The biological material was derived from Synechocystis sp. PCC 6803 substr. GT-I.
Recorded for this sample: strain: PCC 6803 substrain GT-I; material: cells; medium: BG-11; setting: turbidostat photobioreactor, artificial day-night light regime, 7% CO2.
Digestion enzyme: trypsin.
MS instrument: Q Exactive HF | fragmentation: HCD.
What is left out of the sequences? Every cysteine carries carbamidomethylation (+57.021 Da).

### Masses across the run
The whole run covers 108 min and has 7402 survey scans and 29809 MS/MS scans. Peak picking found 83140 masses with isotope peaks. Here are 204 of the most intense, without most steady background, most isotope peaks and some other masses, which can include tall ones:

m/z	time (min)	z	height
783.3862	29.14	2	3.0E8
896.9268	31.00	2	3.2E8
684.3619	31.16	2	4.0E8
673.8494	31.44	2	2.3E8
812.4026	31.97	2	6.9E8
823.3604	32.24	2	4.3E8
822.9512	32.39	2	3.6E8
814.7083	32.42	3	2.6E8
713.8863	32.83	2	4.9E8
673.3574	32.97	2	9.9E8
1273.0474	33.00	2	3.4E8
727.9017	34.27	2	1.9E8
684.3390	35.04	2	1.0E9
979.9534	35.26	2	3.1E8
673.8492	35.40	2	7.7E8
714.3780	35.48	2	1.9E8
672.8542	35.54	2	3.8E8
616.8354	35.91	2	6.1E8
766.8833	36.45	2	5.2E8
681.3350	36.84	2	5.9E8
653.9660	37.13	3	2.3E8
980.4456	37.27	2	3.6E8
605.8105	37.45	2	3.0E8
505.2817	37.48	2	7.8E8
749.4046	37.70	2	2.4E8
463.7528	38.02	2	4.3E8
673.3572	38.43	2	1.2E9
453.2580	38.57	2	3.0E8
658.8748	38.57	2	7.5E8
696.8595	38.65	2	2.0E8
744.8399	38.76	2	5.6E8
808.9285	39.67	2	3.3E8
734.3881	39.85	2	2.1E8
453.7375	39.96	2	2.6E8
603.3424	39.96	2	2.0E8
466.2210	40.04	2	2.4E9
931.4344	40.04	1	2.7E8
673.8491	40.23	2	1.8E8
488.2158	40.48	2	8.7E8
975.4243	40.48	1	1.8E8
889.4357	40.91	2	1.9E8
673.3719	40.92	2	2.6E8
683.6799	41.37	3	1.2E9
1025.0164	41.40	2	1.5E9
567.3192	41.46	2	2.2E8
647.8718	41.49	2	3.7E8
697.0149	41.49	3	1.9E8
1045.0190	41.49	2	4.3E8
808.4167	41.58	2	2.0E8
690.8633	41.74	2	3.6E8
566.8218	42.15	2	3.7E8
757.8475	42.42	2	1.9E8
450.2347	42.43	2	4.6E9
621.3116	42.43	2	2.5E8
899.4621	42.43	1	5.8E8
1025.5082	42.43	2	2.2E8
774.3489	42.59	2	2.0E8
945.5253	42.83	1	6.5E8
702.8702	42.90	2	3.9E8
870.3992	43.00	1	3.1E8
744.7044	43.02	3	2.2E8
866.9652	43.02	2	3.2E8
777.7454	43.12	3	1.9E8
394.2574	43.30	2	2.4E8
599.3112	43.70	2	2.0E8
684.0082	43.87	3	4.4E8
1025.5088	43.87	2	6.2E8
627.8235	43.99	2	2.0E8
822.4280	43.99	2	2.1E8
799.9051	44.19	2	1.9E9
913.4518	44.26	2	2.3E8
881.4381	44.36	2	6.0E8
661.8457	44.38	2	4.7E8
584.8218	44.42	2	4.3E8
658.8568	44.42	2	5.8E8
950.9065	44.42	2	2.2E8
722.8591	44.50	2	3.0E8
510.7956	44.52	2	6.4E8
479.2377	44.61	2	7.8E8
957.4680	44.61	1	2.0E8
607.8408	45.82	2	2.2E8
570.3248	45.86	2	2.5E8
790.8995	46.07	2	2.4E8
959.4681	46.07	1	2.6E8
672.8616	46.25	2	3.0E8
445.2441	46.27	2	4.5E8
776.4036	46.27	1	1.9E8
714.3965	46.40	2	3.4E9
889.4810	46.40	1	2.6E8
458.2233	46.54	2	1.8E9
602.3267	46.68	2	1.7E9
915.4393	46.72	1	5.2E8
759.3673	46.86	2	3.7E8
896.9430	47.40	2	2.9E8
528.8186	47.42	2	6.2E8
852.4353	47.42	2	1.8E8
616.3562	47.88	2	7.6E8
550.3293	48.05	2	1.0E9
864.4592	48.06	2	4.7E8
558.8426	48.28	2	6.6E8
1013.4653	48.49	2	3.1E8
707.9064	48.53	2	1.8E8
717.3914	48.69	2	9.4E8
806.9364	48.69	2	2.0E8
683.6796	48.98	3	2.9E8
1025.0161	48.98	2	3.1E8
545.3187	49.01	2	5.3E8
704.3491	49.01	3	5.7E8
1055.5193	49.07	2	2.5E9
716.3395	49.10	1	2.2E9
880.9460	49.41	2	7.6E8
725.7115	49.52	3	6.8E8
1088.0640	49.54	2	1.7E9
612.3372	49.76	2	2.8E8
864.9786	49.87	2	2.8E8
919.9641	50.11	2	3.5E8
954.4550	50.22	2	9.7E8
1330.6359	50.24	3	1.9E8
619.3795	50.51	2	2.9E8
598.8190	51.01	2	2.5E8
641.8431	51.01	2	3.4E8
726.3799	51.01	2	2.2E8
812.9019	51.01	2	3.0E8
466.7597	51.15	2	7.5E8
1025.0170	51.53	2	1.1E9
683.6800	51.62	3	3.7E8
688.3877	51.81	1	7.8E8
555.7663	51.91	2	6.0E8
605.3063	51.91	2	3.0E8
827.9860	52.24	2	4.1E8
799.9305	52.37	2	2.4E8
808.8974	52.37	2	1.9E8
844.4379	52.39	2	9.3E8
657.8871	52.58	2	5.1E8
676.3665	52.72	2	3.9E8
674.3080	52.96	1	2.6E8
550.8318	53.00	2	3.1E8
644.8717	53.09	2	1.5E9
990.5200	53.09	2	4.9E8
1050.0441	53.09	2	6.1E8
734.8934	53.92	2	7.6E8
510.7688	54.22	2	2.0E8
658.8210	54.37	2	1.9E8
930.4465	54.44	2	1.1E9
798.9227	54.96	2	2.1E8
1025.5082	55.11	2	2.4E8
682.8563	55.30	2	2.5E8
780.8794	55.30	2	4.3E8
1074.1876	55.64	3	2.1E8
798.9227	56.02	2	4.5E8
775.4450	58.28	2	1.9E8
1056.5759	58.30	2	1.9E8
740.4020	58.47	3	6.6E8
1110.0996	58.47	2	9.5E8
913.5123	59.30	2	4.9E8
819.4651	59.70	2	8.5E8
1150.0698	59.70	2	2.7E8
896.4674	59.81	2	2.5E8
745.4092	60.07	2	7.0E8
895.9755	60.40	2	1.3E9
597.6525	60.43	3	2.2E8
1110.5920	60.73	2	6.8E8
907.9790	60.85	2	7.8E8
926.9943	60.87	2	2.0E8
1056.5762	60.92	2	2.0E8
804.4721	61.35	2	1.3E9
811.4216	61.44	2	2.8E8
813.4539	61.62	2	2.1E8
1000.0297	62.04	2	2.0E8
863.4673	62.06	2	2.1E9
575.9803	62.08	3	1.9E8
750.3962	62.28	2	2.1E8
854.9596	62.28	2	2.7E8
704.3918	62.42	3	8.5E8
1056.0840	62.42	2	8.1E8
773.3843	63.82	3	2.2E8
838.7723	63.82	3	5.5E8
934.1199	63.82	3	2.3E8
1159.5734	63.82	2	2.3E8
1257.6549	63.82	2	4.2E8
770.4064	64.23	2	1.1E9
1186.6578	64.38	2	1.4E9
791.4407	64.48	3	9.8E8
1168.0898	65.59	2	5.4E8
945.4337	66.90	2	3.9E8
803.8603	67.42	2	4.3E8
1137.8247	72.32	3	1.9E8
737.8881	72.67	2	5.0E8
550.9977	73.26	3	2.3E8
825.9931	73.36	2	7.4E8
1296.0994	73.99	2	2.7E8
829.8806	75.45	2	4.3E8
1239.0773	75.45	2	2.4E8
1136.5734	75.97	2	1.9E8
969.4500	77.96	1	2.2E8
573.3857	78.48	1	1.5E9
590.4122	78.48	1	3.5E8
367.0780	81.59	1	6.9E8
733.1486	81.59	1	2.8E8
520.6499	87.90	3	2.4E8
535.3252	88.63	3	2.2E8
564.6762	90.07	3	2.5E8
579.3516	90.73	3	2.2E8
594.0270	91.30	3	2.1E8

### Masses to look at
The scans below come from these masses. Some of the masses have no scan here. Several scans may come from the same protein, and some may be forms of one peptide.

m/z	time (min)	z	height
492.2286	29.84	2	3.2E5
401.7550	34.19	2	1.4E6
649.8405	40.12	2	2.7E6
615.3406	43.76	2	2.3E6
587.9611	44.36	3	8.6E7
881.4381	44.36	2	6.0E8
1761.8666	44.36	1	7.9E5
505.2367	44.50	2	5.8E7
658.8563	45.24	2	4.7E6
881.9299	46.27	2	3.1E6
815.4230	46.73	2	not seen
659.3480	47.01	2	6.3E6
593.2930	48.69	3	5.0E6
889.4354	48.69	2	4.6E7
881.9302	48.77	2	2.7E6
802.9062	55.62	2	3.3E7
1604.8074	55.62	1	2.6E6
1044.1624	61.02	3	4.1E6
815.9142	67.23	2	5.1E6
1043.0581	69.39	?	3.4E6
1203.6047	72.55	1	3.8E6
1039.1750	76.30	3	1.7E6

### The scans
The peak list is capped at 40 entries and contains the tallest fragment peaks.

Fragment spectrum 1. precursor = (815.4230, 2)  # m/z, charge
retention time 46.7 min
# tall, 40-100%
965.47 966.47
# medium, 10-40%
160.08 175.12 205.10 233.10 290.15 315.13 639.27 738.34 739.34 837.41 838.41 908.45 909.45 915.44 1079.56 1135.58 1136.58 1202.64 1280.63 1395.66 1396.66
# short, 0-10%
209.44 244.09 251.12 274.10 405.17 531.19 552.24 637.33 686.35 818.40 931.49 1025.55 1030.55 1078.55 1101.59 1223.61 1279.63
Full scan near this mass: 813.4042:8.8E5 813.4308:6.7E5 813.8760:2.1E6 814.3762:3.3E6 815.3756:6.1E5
Identified fragments: 818.40 (y8) | 931.49 (y9 +I) | 1030.55 (y10 +V) | 1101.59 (y11 +A) | 1202.64 (y12 +T) | 244.09 (b2 +QD) | 315.13 (b3 +A) | 686.35 (y7-H2O)
Proposed sequence: QDAITAVINSADVQGK [90%]

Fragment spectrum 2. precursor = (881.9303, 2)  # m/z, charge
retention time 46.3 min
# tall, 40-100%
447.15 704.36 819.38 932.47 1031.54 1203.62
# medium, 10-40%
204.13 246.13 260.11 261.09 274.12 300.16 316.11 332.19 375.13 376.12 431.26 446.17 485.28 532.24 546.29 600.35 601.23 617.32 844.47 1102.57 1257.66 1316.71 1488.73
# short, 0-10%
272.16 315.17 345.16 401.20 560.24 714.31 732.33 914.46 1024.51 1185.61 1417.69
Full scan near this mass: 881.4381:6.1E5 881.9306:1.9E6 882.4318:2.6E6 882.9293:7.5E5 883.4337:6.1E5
Identified fragments: 204.13 (y2 +GK) | 332.19 (y3 +Q) | 431.26 (y4 +V) | 546.29 (y5 +D) | 617.32 (y6 +A) | 704.36 (y7 +S) | 819.38 (y8 +N[Deamidated]) | 932.47 (y9 +I) | 1031.54 (y10 +V) | 1102.57 (y11 +A) | 1203.62 (y12 +T) | 1316.71 (y13 +I) | 261.09 (b2 +MQ[Deamidated]) | 376.12 (b3 +D) | 447.15 (b4 +A) | 560.24 (b5 +I) | 732.33 (b7 +TA) | 315.17 (y3-NH3) | 914.46 (y9-H2O) | 1185.61 (y12-H2O) | 714.31 (b7-H2O) | 532.24 (a5) | 272.16 (internal-TAV) | 300.16 (internal-DAI) | 316.11 (internal-Q[Deamidated]DA) | 401.20 (internal-DAIT)
Proposed sequence: MQ[Deamidated]DAITAVIN[Deamidated]SADVQGK [95%]

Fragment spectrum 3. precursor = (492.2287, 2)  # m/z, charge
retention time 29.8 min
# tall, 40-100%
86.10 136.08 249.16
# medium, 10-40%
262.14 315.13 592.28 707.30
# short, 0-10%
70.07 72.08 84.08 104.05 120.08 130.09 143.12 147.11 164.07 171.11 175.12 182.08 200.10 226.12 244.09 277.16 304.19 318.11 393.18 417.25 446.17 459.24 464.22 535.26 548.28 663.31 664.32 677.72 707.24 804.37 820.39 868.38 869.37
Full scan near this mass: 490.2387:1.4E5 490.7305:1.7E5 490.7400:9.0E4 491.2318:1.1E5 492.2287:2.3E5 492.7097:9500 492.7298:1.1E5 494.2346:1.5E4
Identified fragments: 147.11 (y1 +K) | 262.14 (y2 +D) | 393.18 (y3 +M) | 464.22 (y4 +A) | 535.26 (y5 +A) | 592.28 (y6 +G) | 707.30 (y7 +D) | 820.39 (y8 +L) | 277.16 (b2 +YL) | 130.09 (y1-NH3) | 249.16 (a2) | 200.10 (internal-GAA) | 244.09 (internal-DGA) | 315.13 (internal-DGAA) | 318.11 (internal-AMD) | 84.08 (Imm-K-NH3) | 86.10 (Imm-L/I) | 104.05 (Imm-M) | 136.08 (Imm-Y)
Proposed sequence: YLDGAAMDK [99%]

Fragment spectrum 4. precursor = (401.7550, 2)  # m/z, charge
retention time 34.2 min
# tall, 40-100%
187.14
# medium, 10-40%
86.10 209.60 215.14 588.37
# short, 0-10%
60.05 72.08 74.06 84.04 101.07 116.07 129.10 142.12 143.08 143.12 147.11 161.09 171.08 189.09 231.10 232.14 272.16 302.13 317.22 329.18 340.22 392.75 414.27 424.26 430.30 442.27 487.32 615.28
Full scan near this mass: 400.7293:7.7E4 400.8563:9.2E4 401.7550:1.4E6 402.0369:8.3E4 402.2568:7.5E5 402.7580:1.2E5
Identified fragments: 147.11 (y1 +K) | 317.22 (y3 +GL) | 430.30 (y4 +L) | 487.32 (y5 +G) | 588.37 (y6 +T) | 215.14 (b2 +TI) | 129.10 (y1-H2O) | 74.06 (a1) | 187.14 (a2) | 392.75 (precursor-H2O++) | 272.16 (internal-ITG) | 329.18 (internal-TGLG) | 86.10 (Imm-L/I)
Proposed sequence: TITGLGLK [99%]

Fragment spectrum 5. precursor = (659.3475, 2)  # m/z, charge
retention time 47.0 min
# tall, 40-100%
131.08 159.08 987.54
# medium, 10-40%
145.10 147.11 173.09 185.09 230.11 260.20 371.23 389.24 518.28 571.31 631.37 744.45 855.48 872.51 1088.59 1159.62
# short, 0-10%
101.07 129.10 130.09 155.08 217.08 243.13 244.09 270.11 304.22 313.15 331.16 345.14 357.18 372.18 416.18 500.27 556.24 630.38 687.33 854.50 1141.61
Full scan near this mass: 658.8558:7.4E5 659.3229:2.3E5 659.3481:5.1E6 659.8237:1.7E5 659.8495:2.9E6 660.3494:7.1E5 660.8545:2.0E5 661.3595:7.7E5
Identified fragments: 147.11 (y1 +K) | 260.20 (y2 +L) | 389.24 (y3 +Q[Deamidated]) | 518.28 (y4 +E) | 631.37 (y5 +L) | 744.45 (y6 +I) | 872.51 (y7 +Q) | 987.54 (y8 +D) | 1088.59 (y9 +T) | 1159.62 (y10 +A) | 159.08 (b2 +SA) | 230.11 (b3 +A) | 331.16 (b4 +T) | 687.33 (b7 +DQI) | 129.10 (y1-H2O) | 130.09 (y1-NH3) | 371.23 (y3-H2O) | 500.27 (y4-H2O) | 854.50 (y7-H2O) | 855.48 (y7-NH3) | 1141.61 (y10-H2O) | 571.31 (y10-H2O++) | 313.15 (b4-H2O) | 556.24 (b6-H2O) | 131.08 (a2) | 145.10 (internal-AT-CO) | 155.08 (internal-AT-H2O) | 173.09 (internal-AT) | 217.08 (internal-TD) | 243.13 (internal-LE) | 244.09 (internal-DQ) | 345.14 (internal-TDQ) | 357.18 (internal-DQI) | 372.18 (internal-LEQ[Deamidated]) | 416.18 (internal-ATDQ) | 101.07 (Imm-Q)
Proposed sequence: SAATDQILEQ[Deamidated]LK [99%]

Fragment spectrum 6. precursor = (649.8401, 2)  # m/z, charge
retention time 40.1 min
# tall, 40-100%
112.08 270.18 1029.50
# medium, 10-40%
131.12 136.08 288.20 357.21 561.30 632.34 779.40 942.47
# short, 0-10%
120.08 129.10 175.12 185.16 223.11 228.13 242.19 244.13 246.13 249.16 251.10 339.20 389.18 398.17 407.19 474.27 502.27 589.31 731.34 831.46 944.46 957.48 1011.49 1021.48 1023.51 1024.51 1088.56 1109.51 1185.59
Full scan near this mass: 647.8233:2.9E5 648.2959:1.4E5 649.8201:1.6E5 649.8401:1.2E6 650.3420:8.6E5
Identified fragments: 175.12 (y1 +R) | 288.20 (y2 +L) | 474.27 (y4 +GE) | 561.30 (y5 +S) | 632.34 (y6 +A) | 779.40 (y7 +F) | 942.47 (y8 +Y) | 1029.50 (y9 +S) | 1185.59 (y10 +K[Formyl]) | 270.18 (b2 +LK[Formyl]) | 357.21 (b3 +S) | 339.20 (b3-H2O) | 502.27 (b4-H2O) | 242.19 (a2) | 223.11 (internal-SY-CO) | 244.13 (internal-K[Formyl]S) | 251.10 (internal-SY) | 389.18 (internal-K[Formyl]SY-H2O) | 398.17 (internal-SYF) | 407.19 (internal-K[Formyl]SY) | 120.08 (Imm-F) | 136.08 (Imm-Y)
Proposed sequence: LK[Formyl]SYFASGELR [75%] / [Formyl]-LKSYFASGELR [15%]
The fragments leave the site open.

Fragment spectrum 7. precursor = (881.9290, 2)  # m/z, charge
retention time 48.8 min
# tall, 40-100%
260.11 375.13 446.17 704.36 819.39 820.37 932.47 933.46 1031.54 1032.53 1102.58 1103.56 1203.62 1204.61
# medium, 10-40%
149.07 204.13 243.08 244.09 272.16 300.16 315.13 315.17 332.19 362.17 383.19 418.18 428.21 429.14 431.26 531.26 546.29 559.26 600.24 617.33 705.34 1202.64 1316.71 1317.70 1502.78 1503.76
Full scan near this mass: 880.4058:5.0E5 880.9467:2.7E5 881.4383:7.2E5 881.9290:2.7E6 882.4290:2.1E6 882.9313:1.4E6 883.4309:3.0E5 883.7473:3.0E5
Identified fragments: 204.13 (y2 +GK) | 332.19 (y3 +Q) | 431.26 (y4 +V) | 546.29 (y5 +D) | 617.33 (y6 +A) | 704.36 (y7 +S) | 819.39 (y8 +N[Deamidated]) | 932.47 (y9 +I) | 1031.54 (y10 +V) | 1102.58 (y11 +A) | 1203.62 (y12 +T) | 1316.71 (y13 +I) | 1502.78 (y15 +DA) | 260.11 (b2 +MQ) | 375.13 (b3 +D) | 446.17 (b4 +A) | 559.26 (b5 +I) | 315.17 (y3-NH3) | 243.08 (b2-NH3) | 429.14 (b4-NH3) | 418.18 (a4) | 531.26 (a5) | 244.09 (internal-QD) | 272.16 (internal-TAV) | 300.16 (internal-DAI) | 315.13 (internal-QDA) | 428.21 (internal-QDAI)
Proposed sequence: MQDAITAVIN[Deamidated]SADVQGK isolated at M+1 [90%]

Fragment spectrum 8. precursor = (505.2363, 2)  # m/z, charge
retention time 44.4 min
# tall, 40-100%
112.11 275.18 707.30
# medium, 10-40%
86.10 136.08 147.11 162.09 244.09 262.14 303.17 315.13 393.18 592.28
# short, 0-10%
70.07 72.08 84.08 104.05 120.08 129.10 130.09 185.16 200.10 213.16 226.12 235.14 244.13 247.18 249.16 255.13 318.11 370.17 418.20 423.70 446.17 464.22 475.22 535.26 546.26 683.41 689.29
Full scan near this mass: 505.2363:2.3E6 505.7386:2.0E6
Compared with scan 3, the neutral mass is about 26.02 Da heavier. Recurring here: that scan's y1, y2, y3, y4, y5, y6 and y7. Moved by the same mass: that scan's b2 to 303.17.
Identified fragments: 147.11 (y1 +K) | 262.14 (y2 +D) | 393.18 (y3 +M) | 464.22 (y4 +A) | 535.26 (y5 +A) | 592.28 (y6 +G) | 707.30 (y7 +D) | 303.17 (b2 +[Delta:H(2)C(2)]-YL) | 418.20 (b3 +D) | 475.22 (b4 +G) | 546.26 (b5 +A) | 129.10 (y1-H2O) | 130.09 (y1-NH3) | 244.13 (y2-H2O) | 689.29 (y7-H2O) | 162.09 (a1) | 275.18 (a2) | 200.10 (internal-GAA) | 244.09 (internal-DGA) | 315.13 (internal-DGAA) | 318.11 (internal-AMD) | 84.08 (Imm-K-NH3) | 86.10 (Imm-L/I) | 104.05 (Imm-M) | 136.08 (Imm-Y)
Proposed sequence: [Delta:H(2)C(2)]-YLDGAAMDK [80%]

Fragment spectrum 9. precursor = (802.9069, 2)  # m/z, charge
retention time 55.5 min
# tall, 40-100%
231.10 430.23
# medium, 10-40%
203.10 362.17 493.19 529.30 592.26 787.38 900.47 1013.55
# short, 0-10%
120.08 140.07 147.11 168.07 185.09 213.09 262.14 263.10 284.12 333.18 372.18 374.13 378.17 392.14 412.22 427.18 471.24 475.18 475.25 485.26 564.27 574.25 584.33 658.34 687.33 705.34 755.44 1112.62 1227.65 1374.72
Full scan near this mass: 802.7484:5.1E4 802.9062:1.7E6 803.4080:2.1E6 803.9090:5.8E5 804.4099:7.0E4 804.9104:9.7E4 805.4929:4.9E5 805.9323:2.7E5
Identified fragments: 147.11 (y1 +K) | 262.14 (y2 +D) | 333.18 (y3 +A) | 430.23 (y4 +P) | 529.30 (y5 +V) | 658.34 (y6 +E) | 787.38 (y7 +E) | 900.47 (y8 +L) | 1013.55 (y9 +I) | 1112.62 (y10 +V) | 1227.65 (y11 +D) | 1374.72 (y12 +F) | 231.10 (b2 +TE) | 378.17 (b3 +F) | 493.19 (b4 +D) | 592.26 (b5 +V) | 705.34 (b6 +I) | 412.22 (y4-H2O) | 213.09 (b2-H2O) | 475.18 (b4-H2O) | 574.25 (b5-H2O) | 687.33 (b6-H2O) | 203.10 (a2) | 564.27 (a5) | 263.10 (internal-FD) | 284.12 (internal-PAD) | 362.17 (internal-FDV) | 372.18 (internal-LEE) | 374.13 (internal-EFD-H2O) | 392.14 (internal-EFD) | 471.24 (internal-LEEV) | 475.25 (internal-FDVI) | 485.26 (internal-ILEE) | 120.08 (Imm-F)
Proposed sequence: TEFDVILEEVPADK [99%]

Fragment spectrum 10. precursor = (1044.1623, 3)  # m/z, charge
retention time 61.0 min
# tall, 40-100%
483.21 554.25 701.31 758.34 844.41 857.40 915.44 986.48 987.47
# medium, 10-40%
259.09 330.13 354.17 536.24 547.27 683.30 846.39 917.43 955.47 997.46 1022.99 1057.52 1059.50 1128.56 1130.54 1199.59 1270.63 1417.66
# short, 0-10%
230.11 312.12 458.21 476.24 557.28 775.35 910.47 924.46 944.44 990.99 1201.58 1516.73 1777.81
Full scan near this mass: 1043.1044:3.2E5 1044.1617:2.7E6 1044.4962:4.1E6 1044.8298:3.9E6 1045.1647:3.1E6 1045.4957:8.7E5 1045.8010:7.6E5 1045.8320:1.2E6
Identified fragments: 476.24 (y4) | 547.27 (y5 +A) | 844.41 (y8 +PAE) | 915.44 (y9 +A) | 986.48 (y10 +A) | 1057.52 (y11 +A) | 1128.56 (y12 +A) | 1199.59 (y13 +A) | 1270.63 (y14 +A) | 1417.66 (y15 +M[Oxidation]) | 1516.73 (y16 +V) | 1777.81 (y19 +GGM[Oxidation]) | 987.47 (y21++ +PV) | 1022.99 (y22++ +A) | 354.17 (b3 +[Gln->pyro-Glu]-QIE) | 483.21 (b4 +E) | 554.25 (b5 +A) | 701.31 (b6 +F) | 758.34 (b7 +G) | 857.40 (b8 +V) | 944.44 (b9 +S) | 955.47 (y21-CH4SO++) | 990.99 (y22-CH4SO++) | 536.24 (b5-H2O) | 683.30 (b6-H2O) | 997.46 (b10-H2O) | 230.11 (internal-SAA) | 259.09 (internal-EE) | 312.12 (internal-EEA-H2O) | 330.13 (internal-EEA) | 458.21 (internal-PVGGM[Oxidation]) | 557.28 (internal-PVGGM[Oxidation]V)
Proposed sequence: [Gln->pyro-Glu]-QIEEAFGVSAAAPVGGM[Oxidation]VM[Oxidation]AAAAAAPAEAAEEK [99%]

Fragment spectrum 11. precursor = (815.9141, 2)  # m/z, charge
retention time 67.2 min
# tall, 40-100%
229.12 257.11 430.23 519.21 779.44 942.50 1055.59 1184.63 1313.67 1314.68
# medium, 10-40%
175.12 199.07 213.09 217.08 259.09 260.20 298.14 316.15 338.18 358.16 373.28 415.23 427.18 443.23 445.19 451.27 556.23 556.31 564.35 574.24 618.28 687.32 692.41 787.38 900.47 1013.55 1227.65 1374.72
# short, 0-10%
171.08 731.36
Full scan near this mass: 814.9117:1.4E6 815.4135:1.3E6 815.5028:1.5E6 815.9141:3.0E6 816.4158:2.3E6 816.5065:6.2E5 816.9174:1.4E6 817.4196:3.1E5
Compared with scan 9, the neutral mass is about 26.01 Da heavier. Recurring here: scan 9's y4, y7, y8, y9, y11 and y12. Shifted by that mass: that scan's b2 to 257.11, b4 to 519.21, b5 to 618.28, b6 to 731.36.
Identified fragments: 430.23 (y4) | 787.38 (y7 +EEV) | 900.47 (y8 +L) | 1013.55 (y9 +I) | 1227.65 (y11 +DV) | 1374.72 (y12 +F) | 257.11 (b2 +[Delta:H(2)C(2)]-TE) | 519.21 (b4 +FD) | 618.28 (b5 +V) | 731.36 (b6 +I) | 316.15 (y3-NH3) | 229.12 (a2) | 358.16 (internal-EEV)
Proposed sequence: [Delta:H(2)C(2)]-TEFDVILEEVPADK [80%]

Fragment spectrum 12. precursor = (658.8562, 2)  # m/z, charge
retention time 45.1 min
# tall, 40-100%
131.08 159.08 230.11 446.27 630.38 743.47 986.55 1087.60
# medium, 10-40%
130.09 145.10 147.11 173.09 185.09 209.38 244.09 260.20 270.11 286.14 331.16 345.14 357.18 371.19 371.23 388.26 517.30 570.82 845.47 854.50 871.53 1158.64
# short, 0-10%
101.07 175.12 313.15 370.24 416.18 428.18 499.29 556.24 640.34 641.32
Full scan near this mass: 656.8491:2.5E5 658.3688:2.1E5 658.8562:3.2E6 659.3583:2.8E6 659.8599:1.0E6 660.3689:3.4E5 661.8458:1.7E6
Relative to scan 5, this peptide measures about 0.98 Da lighter. Shared peaks include scan 5's b2, b3, b4, y1 and y2. Moved by the same mass: that scan's y3 to 388.26, y4 to 517.30, y5 to 630.38, y6 to 743.47, y7 to 871.53.
Identified fragments: 147.11 (y1 +K) | 260.20 (y2 +L) | 388.26 (y3 +Q) | 517.30 (y4 +E) | 630.38 (y5 +L) | 743.47 (y6 +I) | 871.53 (y7 +Q) | 986.55 (y8 +D) | 1087.60 (y9 +T) | 1158.64 (y10 +A) | 159.08 (b2 +SA) | 230.11 (b3 +A) | 331.16 (b4 +T) | 130.09 (y1-NH3) | 370.24 (y3-H2O) | 371.23 (y3-NH3) | 499.29 (y4-H2O) | 854.50 (y7-NH3) | 570.82 (y10-H2O++) | 313.15 (b4-H2O) | 428.18 (b5-H2O) | 556.24 (b6-H2O) | 131.08 (a2) | 145.10 (internal-AT-CO) | 173.09 (internal-AT) | 244.09 (internal-DQ) | 345.14 (internal-TDQ) | 357.18 (internal-DQI) | 371.19 (internal-LEQ) | 416.18 (internal-ATDQ) | 101.07 (Imm-Q)
Proposed sequence: SAATDQILEQLK [99%]

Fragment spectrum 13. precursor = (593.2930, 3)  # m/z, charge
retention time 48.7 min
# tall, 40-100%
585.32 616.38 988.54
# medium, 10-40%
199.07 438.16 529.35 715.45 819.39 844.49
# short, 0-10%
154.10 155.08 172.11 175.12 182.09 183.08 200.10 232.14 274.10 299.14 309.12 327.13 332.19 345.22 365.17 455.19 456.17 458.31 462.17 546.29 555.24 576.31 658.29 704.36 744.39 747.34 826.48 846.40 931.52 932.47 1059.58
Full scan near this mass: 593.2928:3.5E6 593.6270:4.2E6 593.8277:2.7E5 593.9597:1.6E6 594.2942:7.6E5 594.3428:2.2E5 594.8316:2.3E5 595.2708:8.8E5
Relative to scan 2, this peptide measures about 15.01 Da heavier. Shared peaks include scan 2's y3, y5, y7, y8 and y9. Shifted by that mass: that scan's b4 to 462.17, b7 to 747.34.
Identified fragments: 332.19 (y3 +QGK) | 546.29 (y5 +DV) | 704.36 (y7 +SA) | 819.39 (y8 +N[Deamidated]) | 932.47 (y9 +I) | 462.17 (b4) | 747.34 (b7 +ITA) | 846.40 (b8 +V) | 327.13 (b3-CH4SO) | 658.29 (b6-H2O)
Proposed sequence: M[Oxidation]QDAITAVIN[Deamidated]SADVQGK [90%]

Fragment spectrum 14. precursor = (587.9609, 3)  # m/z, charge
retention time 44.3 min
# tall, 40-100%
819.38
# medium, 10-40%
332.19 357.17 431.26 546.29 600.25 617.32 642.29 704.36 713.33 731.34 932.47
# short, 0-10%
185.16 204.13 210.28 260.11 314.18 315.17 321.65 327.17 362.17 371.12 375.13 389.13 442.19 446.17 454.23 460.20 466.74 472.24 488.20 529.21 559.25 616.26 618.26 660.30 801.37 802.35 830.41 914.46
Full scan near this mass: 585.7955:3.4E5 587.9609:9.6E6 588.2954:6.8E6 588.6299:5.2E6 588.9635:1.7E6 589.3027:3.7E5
Compared with scan 2, this peptide measures about 0.99 Da lighter. Shared peaks include scan 2's y2, y3, y4, y5, y6, y7, y8 and y9. Shifted by that mass: scan 2's b2 to 260.11, b3 to 375.13, b4 to 446.17, b5 to 559.25, b7 to 731.34.
Identified fragments: 204.13 (y2 +GK) | 332.19 (y3 +Q) | 431.26 (y4 +V) | 546.29 (y5 +D) | 617.32 (y6 +A) | 704.36 (y7 +S) | 819.38 (y8 +N[Deamidated]) | 932.47 (y9 +I) | 466.74 (y9++) | 260.11 (b2 +MQ) | 375.13 (b3 +D) | 446.17 (b4 +A) | 559.25 (b5 +I) | 660.30 (b6 +T) | 731.34 (b7 +A) | 830.41 (b8 +V) | 314.18 (y3-H2O) | 315.17 (y3-NH3) | 801.37 (y8-H2O) | 802.35 (y8-NH3) | 914.46 (y9-H2O) | 642.29 (b6-H2O) | 713.33 (b7-H2O) | 389.13 (internal-N[Deamidated]SAD)
Proposed sequence: MQDAITAVIN[Deamidated]SADVQGK [99%]

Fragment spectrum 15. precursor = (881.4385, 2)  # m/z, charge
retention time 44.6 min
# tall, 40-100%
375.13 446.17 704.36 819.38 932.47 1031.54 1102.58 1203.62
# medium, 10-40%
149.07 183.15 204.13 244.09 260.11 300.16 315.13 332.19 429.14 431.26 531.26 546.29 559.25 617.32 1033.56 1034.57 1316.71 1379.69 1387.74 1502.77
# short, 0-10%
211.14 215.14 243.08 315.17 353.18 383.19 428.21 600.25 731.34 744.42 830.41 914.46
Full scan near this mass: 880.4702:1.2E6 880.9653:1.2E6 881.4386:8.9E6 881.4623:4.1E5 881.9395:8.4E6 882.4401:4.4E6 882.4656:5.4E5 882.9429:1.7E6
Same neutral mass as scan 14, in a different charge state and at about the same time. Shared peaks include scan 14's y2, y3, y4, y5, y6, y7, y8 and y9.
Identified fragments: 204.13 (y2 +GK) | 332.19 (y3 +Q) | 431.26 (y4 +V) | 546.29 (y5 +D) | 617.32 (y6 +A) | 704.36 (y7 +S) | 819.38 (y8 +N[Deamidated]) | 932.47 (y9 +I) | 1031.54 (y10 +V) | 1102.58 (y11 +A) | 1203.62 (y12 +T) | 1316.71 (y13 +I) | 1387.74 (y14 +A) | 1502.77 (y15 +D) | 260.11 (b2 +MQ) | 375.13 (b3 +D) | 446.17 (b4 +A) | 559.25 (b5 +I) | 731.34 (b7 +TA) | 830.41 (b8 +V) | 315.17 (y3-NH3) | 914.46 (y9-H2O) | 243.08 (b2-NH3) | 429.14 (b4-NH3) | 531.26 (a5) | 215.14 (internal-IT) | 244.09 (internal-QD) | 300.16 (internal-DAI) | 315.13 (internal-QDA) | 428.21 (internal-QDAI)
Proposed sequence: MQDAITAVIN[Deamidated]SADVQGK [99%]

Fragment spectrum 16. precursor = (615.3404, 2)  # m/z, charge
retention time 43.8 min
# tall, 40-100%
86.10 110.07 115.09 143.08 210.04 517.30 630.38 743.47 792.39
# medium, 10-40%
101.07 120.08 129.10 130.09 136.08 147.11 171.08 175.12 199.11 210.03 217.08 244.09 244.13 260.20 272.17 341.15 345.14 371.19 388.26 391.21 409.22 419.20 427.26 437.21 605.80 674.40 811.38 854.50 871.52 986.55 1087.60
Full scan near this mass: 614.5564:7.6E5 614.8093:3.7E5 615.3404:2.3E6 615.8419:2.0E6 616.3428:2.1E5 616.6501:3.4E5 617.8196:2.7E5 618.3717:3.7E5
Compared with scan 12, this peptide measures about 87.03 Da lighter. Recurring here: scan 12's y2, y3, y4, y5, y6, y7, y8 and y9. Moved by the same mass: scan 12's b3 to 143.08 (b2 here), b4 to 244.13 (b3 here).
Identified fragments: 147.11 (y1 +K) | 260.20 (y2 +L) | 388.26 (y3 +Q) | 517.30 (y4 +E) | 630.38 (y5 +L) | 743.47 (y6 +I) | 871.52 (y7 +Q) | 986.55 (y8 +D) | 1087.60 (y9 +T) | 143.08 (b2 +AA) | 244.13 (b3 +T) | 129.10 (y1-H2O) | 130.09 (y1-NH3) | 854.50 (y7-NH3) | 427.26 (y7-H2O++) | 341.15 (b4-H2O) | 115.09 (a2) | 217.08 (internal-TD) | 244.09 (internal-DQ) | 345.14 (internal-TDQ) | 371.19 (internal-LEQ) | 86.10 (Imm-L/I) | 101.07 (Imm-Q)
Proposed sequence: AATDQILEQLK [99%]

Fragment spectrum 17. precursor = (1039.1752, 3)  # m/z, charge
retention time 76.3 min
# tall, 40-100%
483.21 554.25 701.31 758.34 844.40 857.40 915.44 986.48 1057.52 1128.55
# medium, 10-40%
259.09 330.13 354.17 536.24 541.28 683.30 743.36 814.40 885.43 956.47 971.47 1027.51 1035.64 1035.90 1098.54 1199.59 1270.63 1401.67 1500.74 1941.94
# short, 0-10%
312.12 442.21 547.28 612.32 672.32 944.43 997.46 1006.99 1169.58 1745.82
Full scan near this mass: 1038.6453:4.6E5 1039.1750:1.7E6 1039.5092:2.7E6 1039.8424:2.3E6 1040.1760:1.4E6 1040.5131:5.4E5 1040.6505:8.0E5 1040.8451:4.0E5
Relative to scan 10, the neutral mass is about 14.96 Da lighter. Recurring here: scan 10's y5, y8, y9, y10, y11, y12, y13 and y14.
Identified fragments: 547.28 (y5) | 844.40 (y8 +PAE) | 915.44 (y9 +A) | 986.48 (y10 +A) | 1057.52 (y11 +A) | 1128.55 (y12 +A) | 1199.59 (y13 +A) | 1270.63 (y14 +A) | 1401.67 (y15 +M) | 1500.74 (y16 +V) | 1745.82 (y19 +GGM) | 1941.94 (y21 +PV) | 971.47 (y21++) | 1006.99 (y22++ +A) | 354.17 (b3-NH3) | 483.21 (b4-NH3) | 554.25 (b5-NH3) | 701.31 (b6-NH3) | 758.34 (b7-NH3) | 857.40 (b8-NH3) | 944.43 (b9-NH3) | 259.09 (internal-EE) | 312.12 (internal-EEA-H2O) | 330.13 (internal-EEA) | 442.21 (internal-PVGGM) | 541.28 (internal-PVGGMV)
Proposed sequence: QIEEAFGVSAAAPVGGMVMAAAAAAPAEAAEEK [90%]

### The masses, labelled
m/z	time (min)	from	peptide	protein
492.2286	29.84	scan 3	YLDGAAMDK	apcB
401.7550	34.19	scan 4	TITGLGLK	rplL
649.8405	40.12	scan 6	LK[Formyl]SYFASGELR (site uncertain)	apcB
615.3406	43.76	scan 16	AATDQILEQLK	rplL
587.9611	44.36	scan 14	MQDAITAVIN[Deamidated]SADVQGK	apcB
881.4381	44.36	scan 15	MQDAITAVIN[Deamidated]SADVQGK	apcB
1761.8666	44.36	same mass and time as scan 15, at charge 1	MQDAITAVIN[Deamidated]SADVQGK	apcB
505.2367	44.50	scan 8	[Delta:H(2)C(2)]-YLDGAAMDK (uncertain)	apcB, if the peptide is right
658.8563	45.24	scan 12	SAATDQILEQLK	rplL
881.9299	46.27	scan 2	MQ[Deamidated]DAITAVIN[Deamidated]SADVQGK	apcB
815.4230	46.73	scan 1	QDAITAVINSADVQGK	apcB
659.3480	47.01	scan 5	SAATDQILEQ[Deamidated]LK	rplL
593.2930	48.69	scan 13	M[Oxidation]QDAITAVIN[Deamidated]SADVQGK	apcB
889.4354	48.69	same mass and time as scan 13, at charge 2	M[Oxidation]QDAITAVIN[Deamidated]SADVQGK	apcB
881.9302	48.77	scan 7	MQDAITAVIN[Deamidated]SADVQGK isolated at M+1	apcB
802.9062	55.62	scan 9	TEFDVILEEVPADK	rplL
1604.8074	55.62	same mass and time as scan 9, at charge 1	TEFDVILEEVPADK	rplL
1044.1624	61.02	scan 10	[Gln->pyro-Glu]-QIEEAFGVSAAAPVGGM[Oxidation]VM[Oxidation]AAAAAAPAEAAEEK	rplL
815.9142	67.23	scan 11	[Delta:H(2)C(2)]-TEFDVILEEVPADK (uncertain)	rplL, if the peptide is right
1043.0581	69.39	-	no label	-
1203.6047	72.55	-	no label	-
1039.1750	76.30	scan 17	QIEEAFGVSAAAPVGGMVMAAAAAAPAEAAEEK	rplL

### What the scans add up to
- Scans 1, 2, 3, 6, 7, 13, 14 and 15: 4 peptides of Allophycocyanin beta chain (apcB, Q01952). These scans cover residues 1-37 of its 161 residues. Scan 8 may belong here too.
- Scans 4, 5, 9, 10, 12, 16 and 17: 5 peptides of Large ribosomal subunit protein bL12 (rplL, P23349). These scans cover residues 2-13, 26-72 and 82-89 of its 128 residues. Scan 11 may belong here too.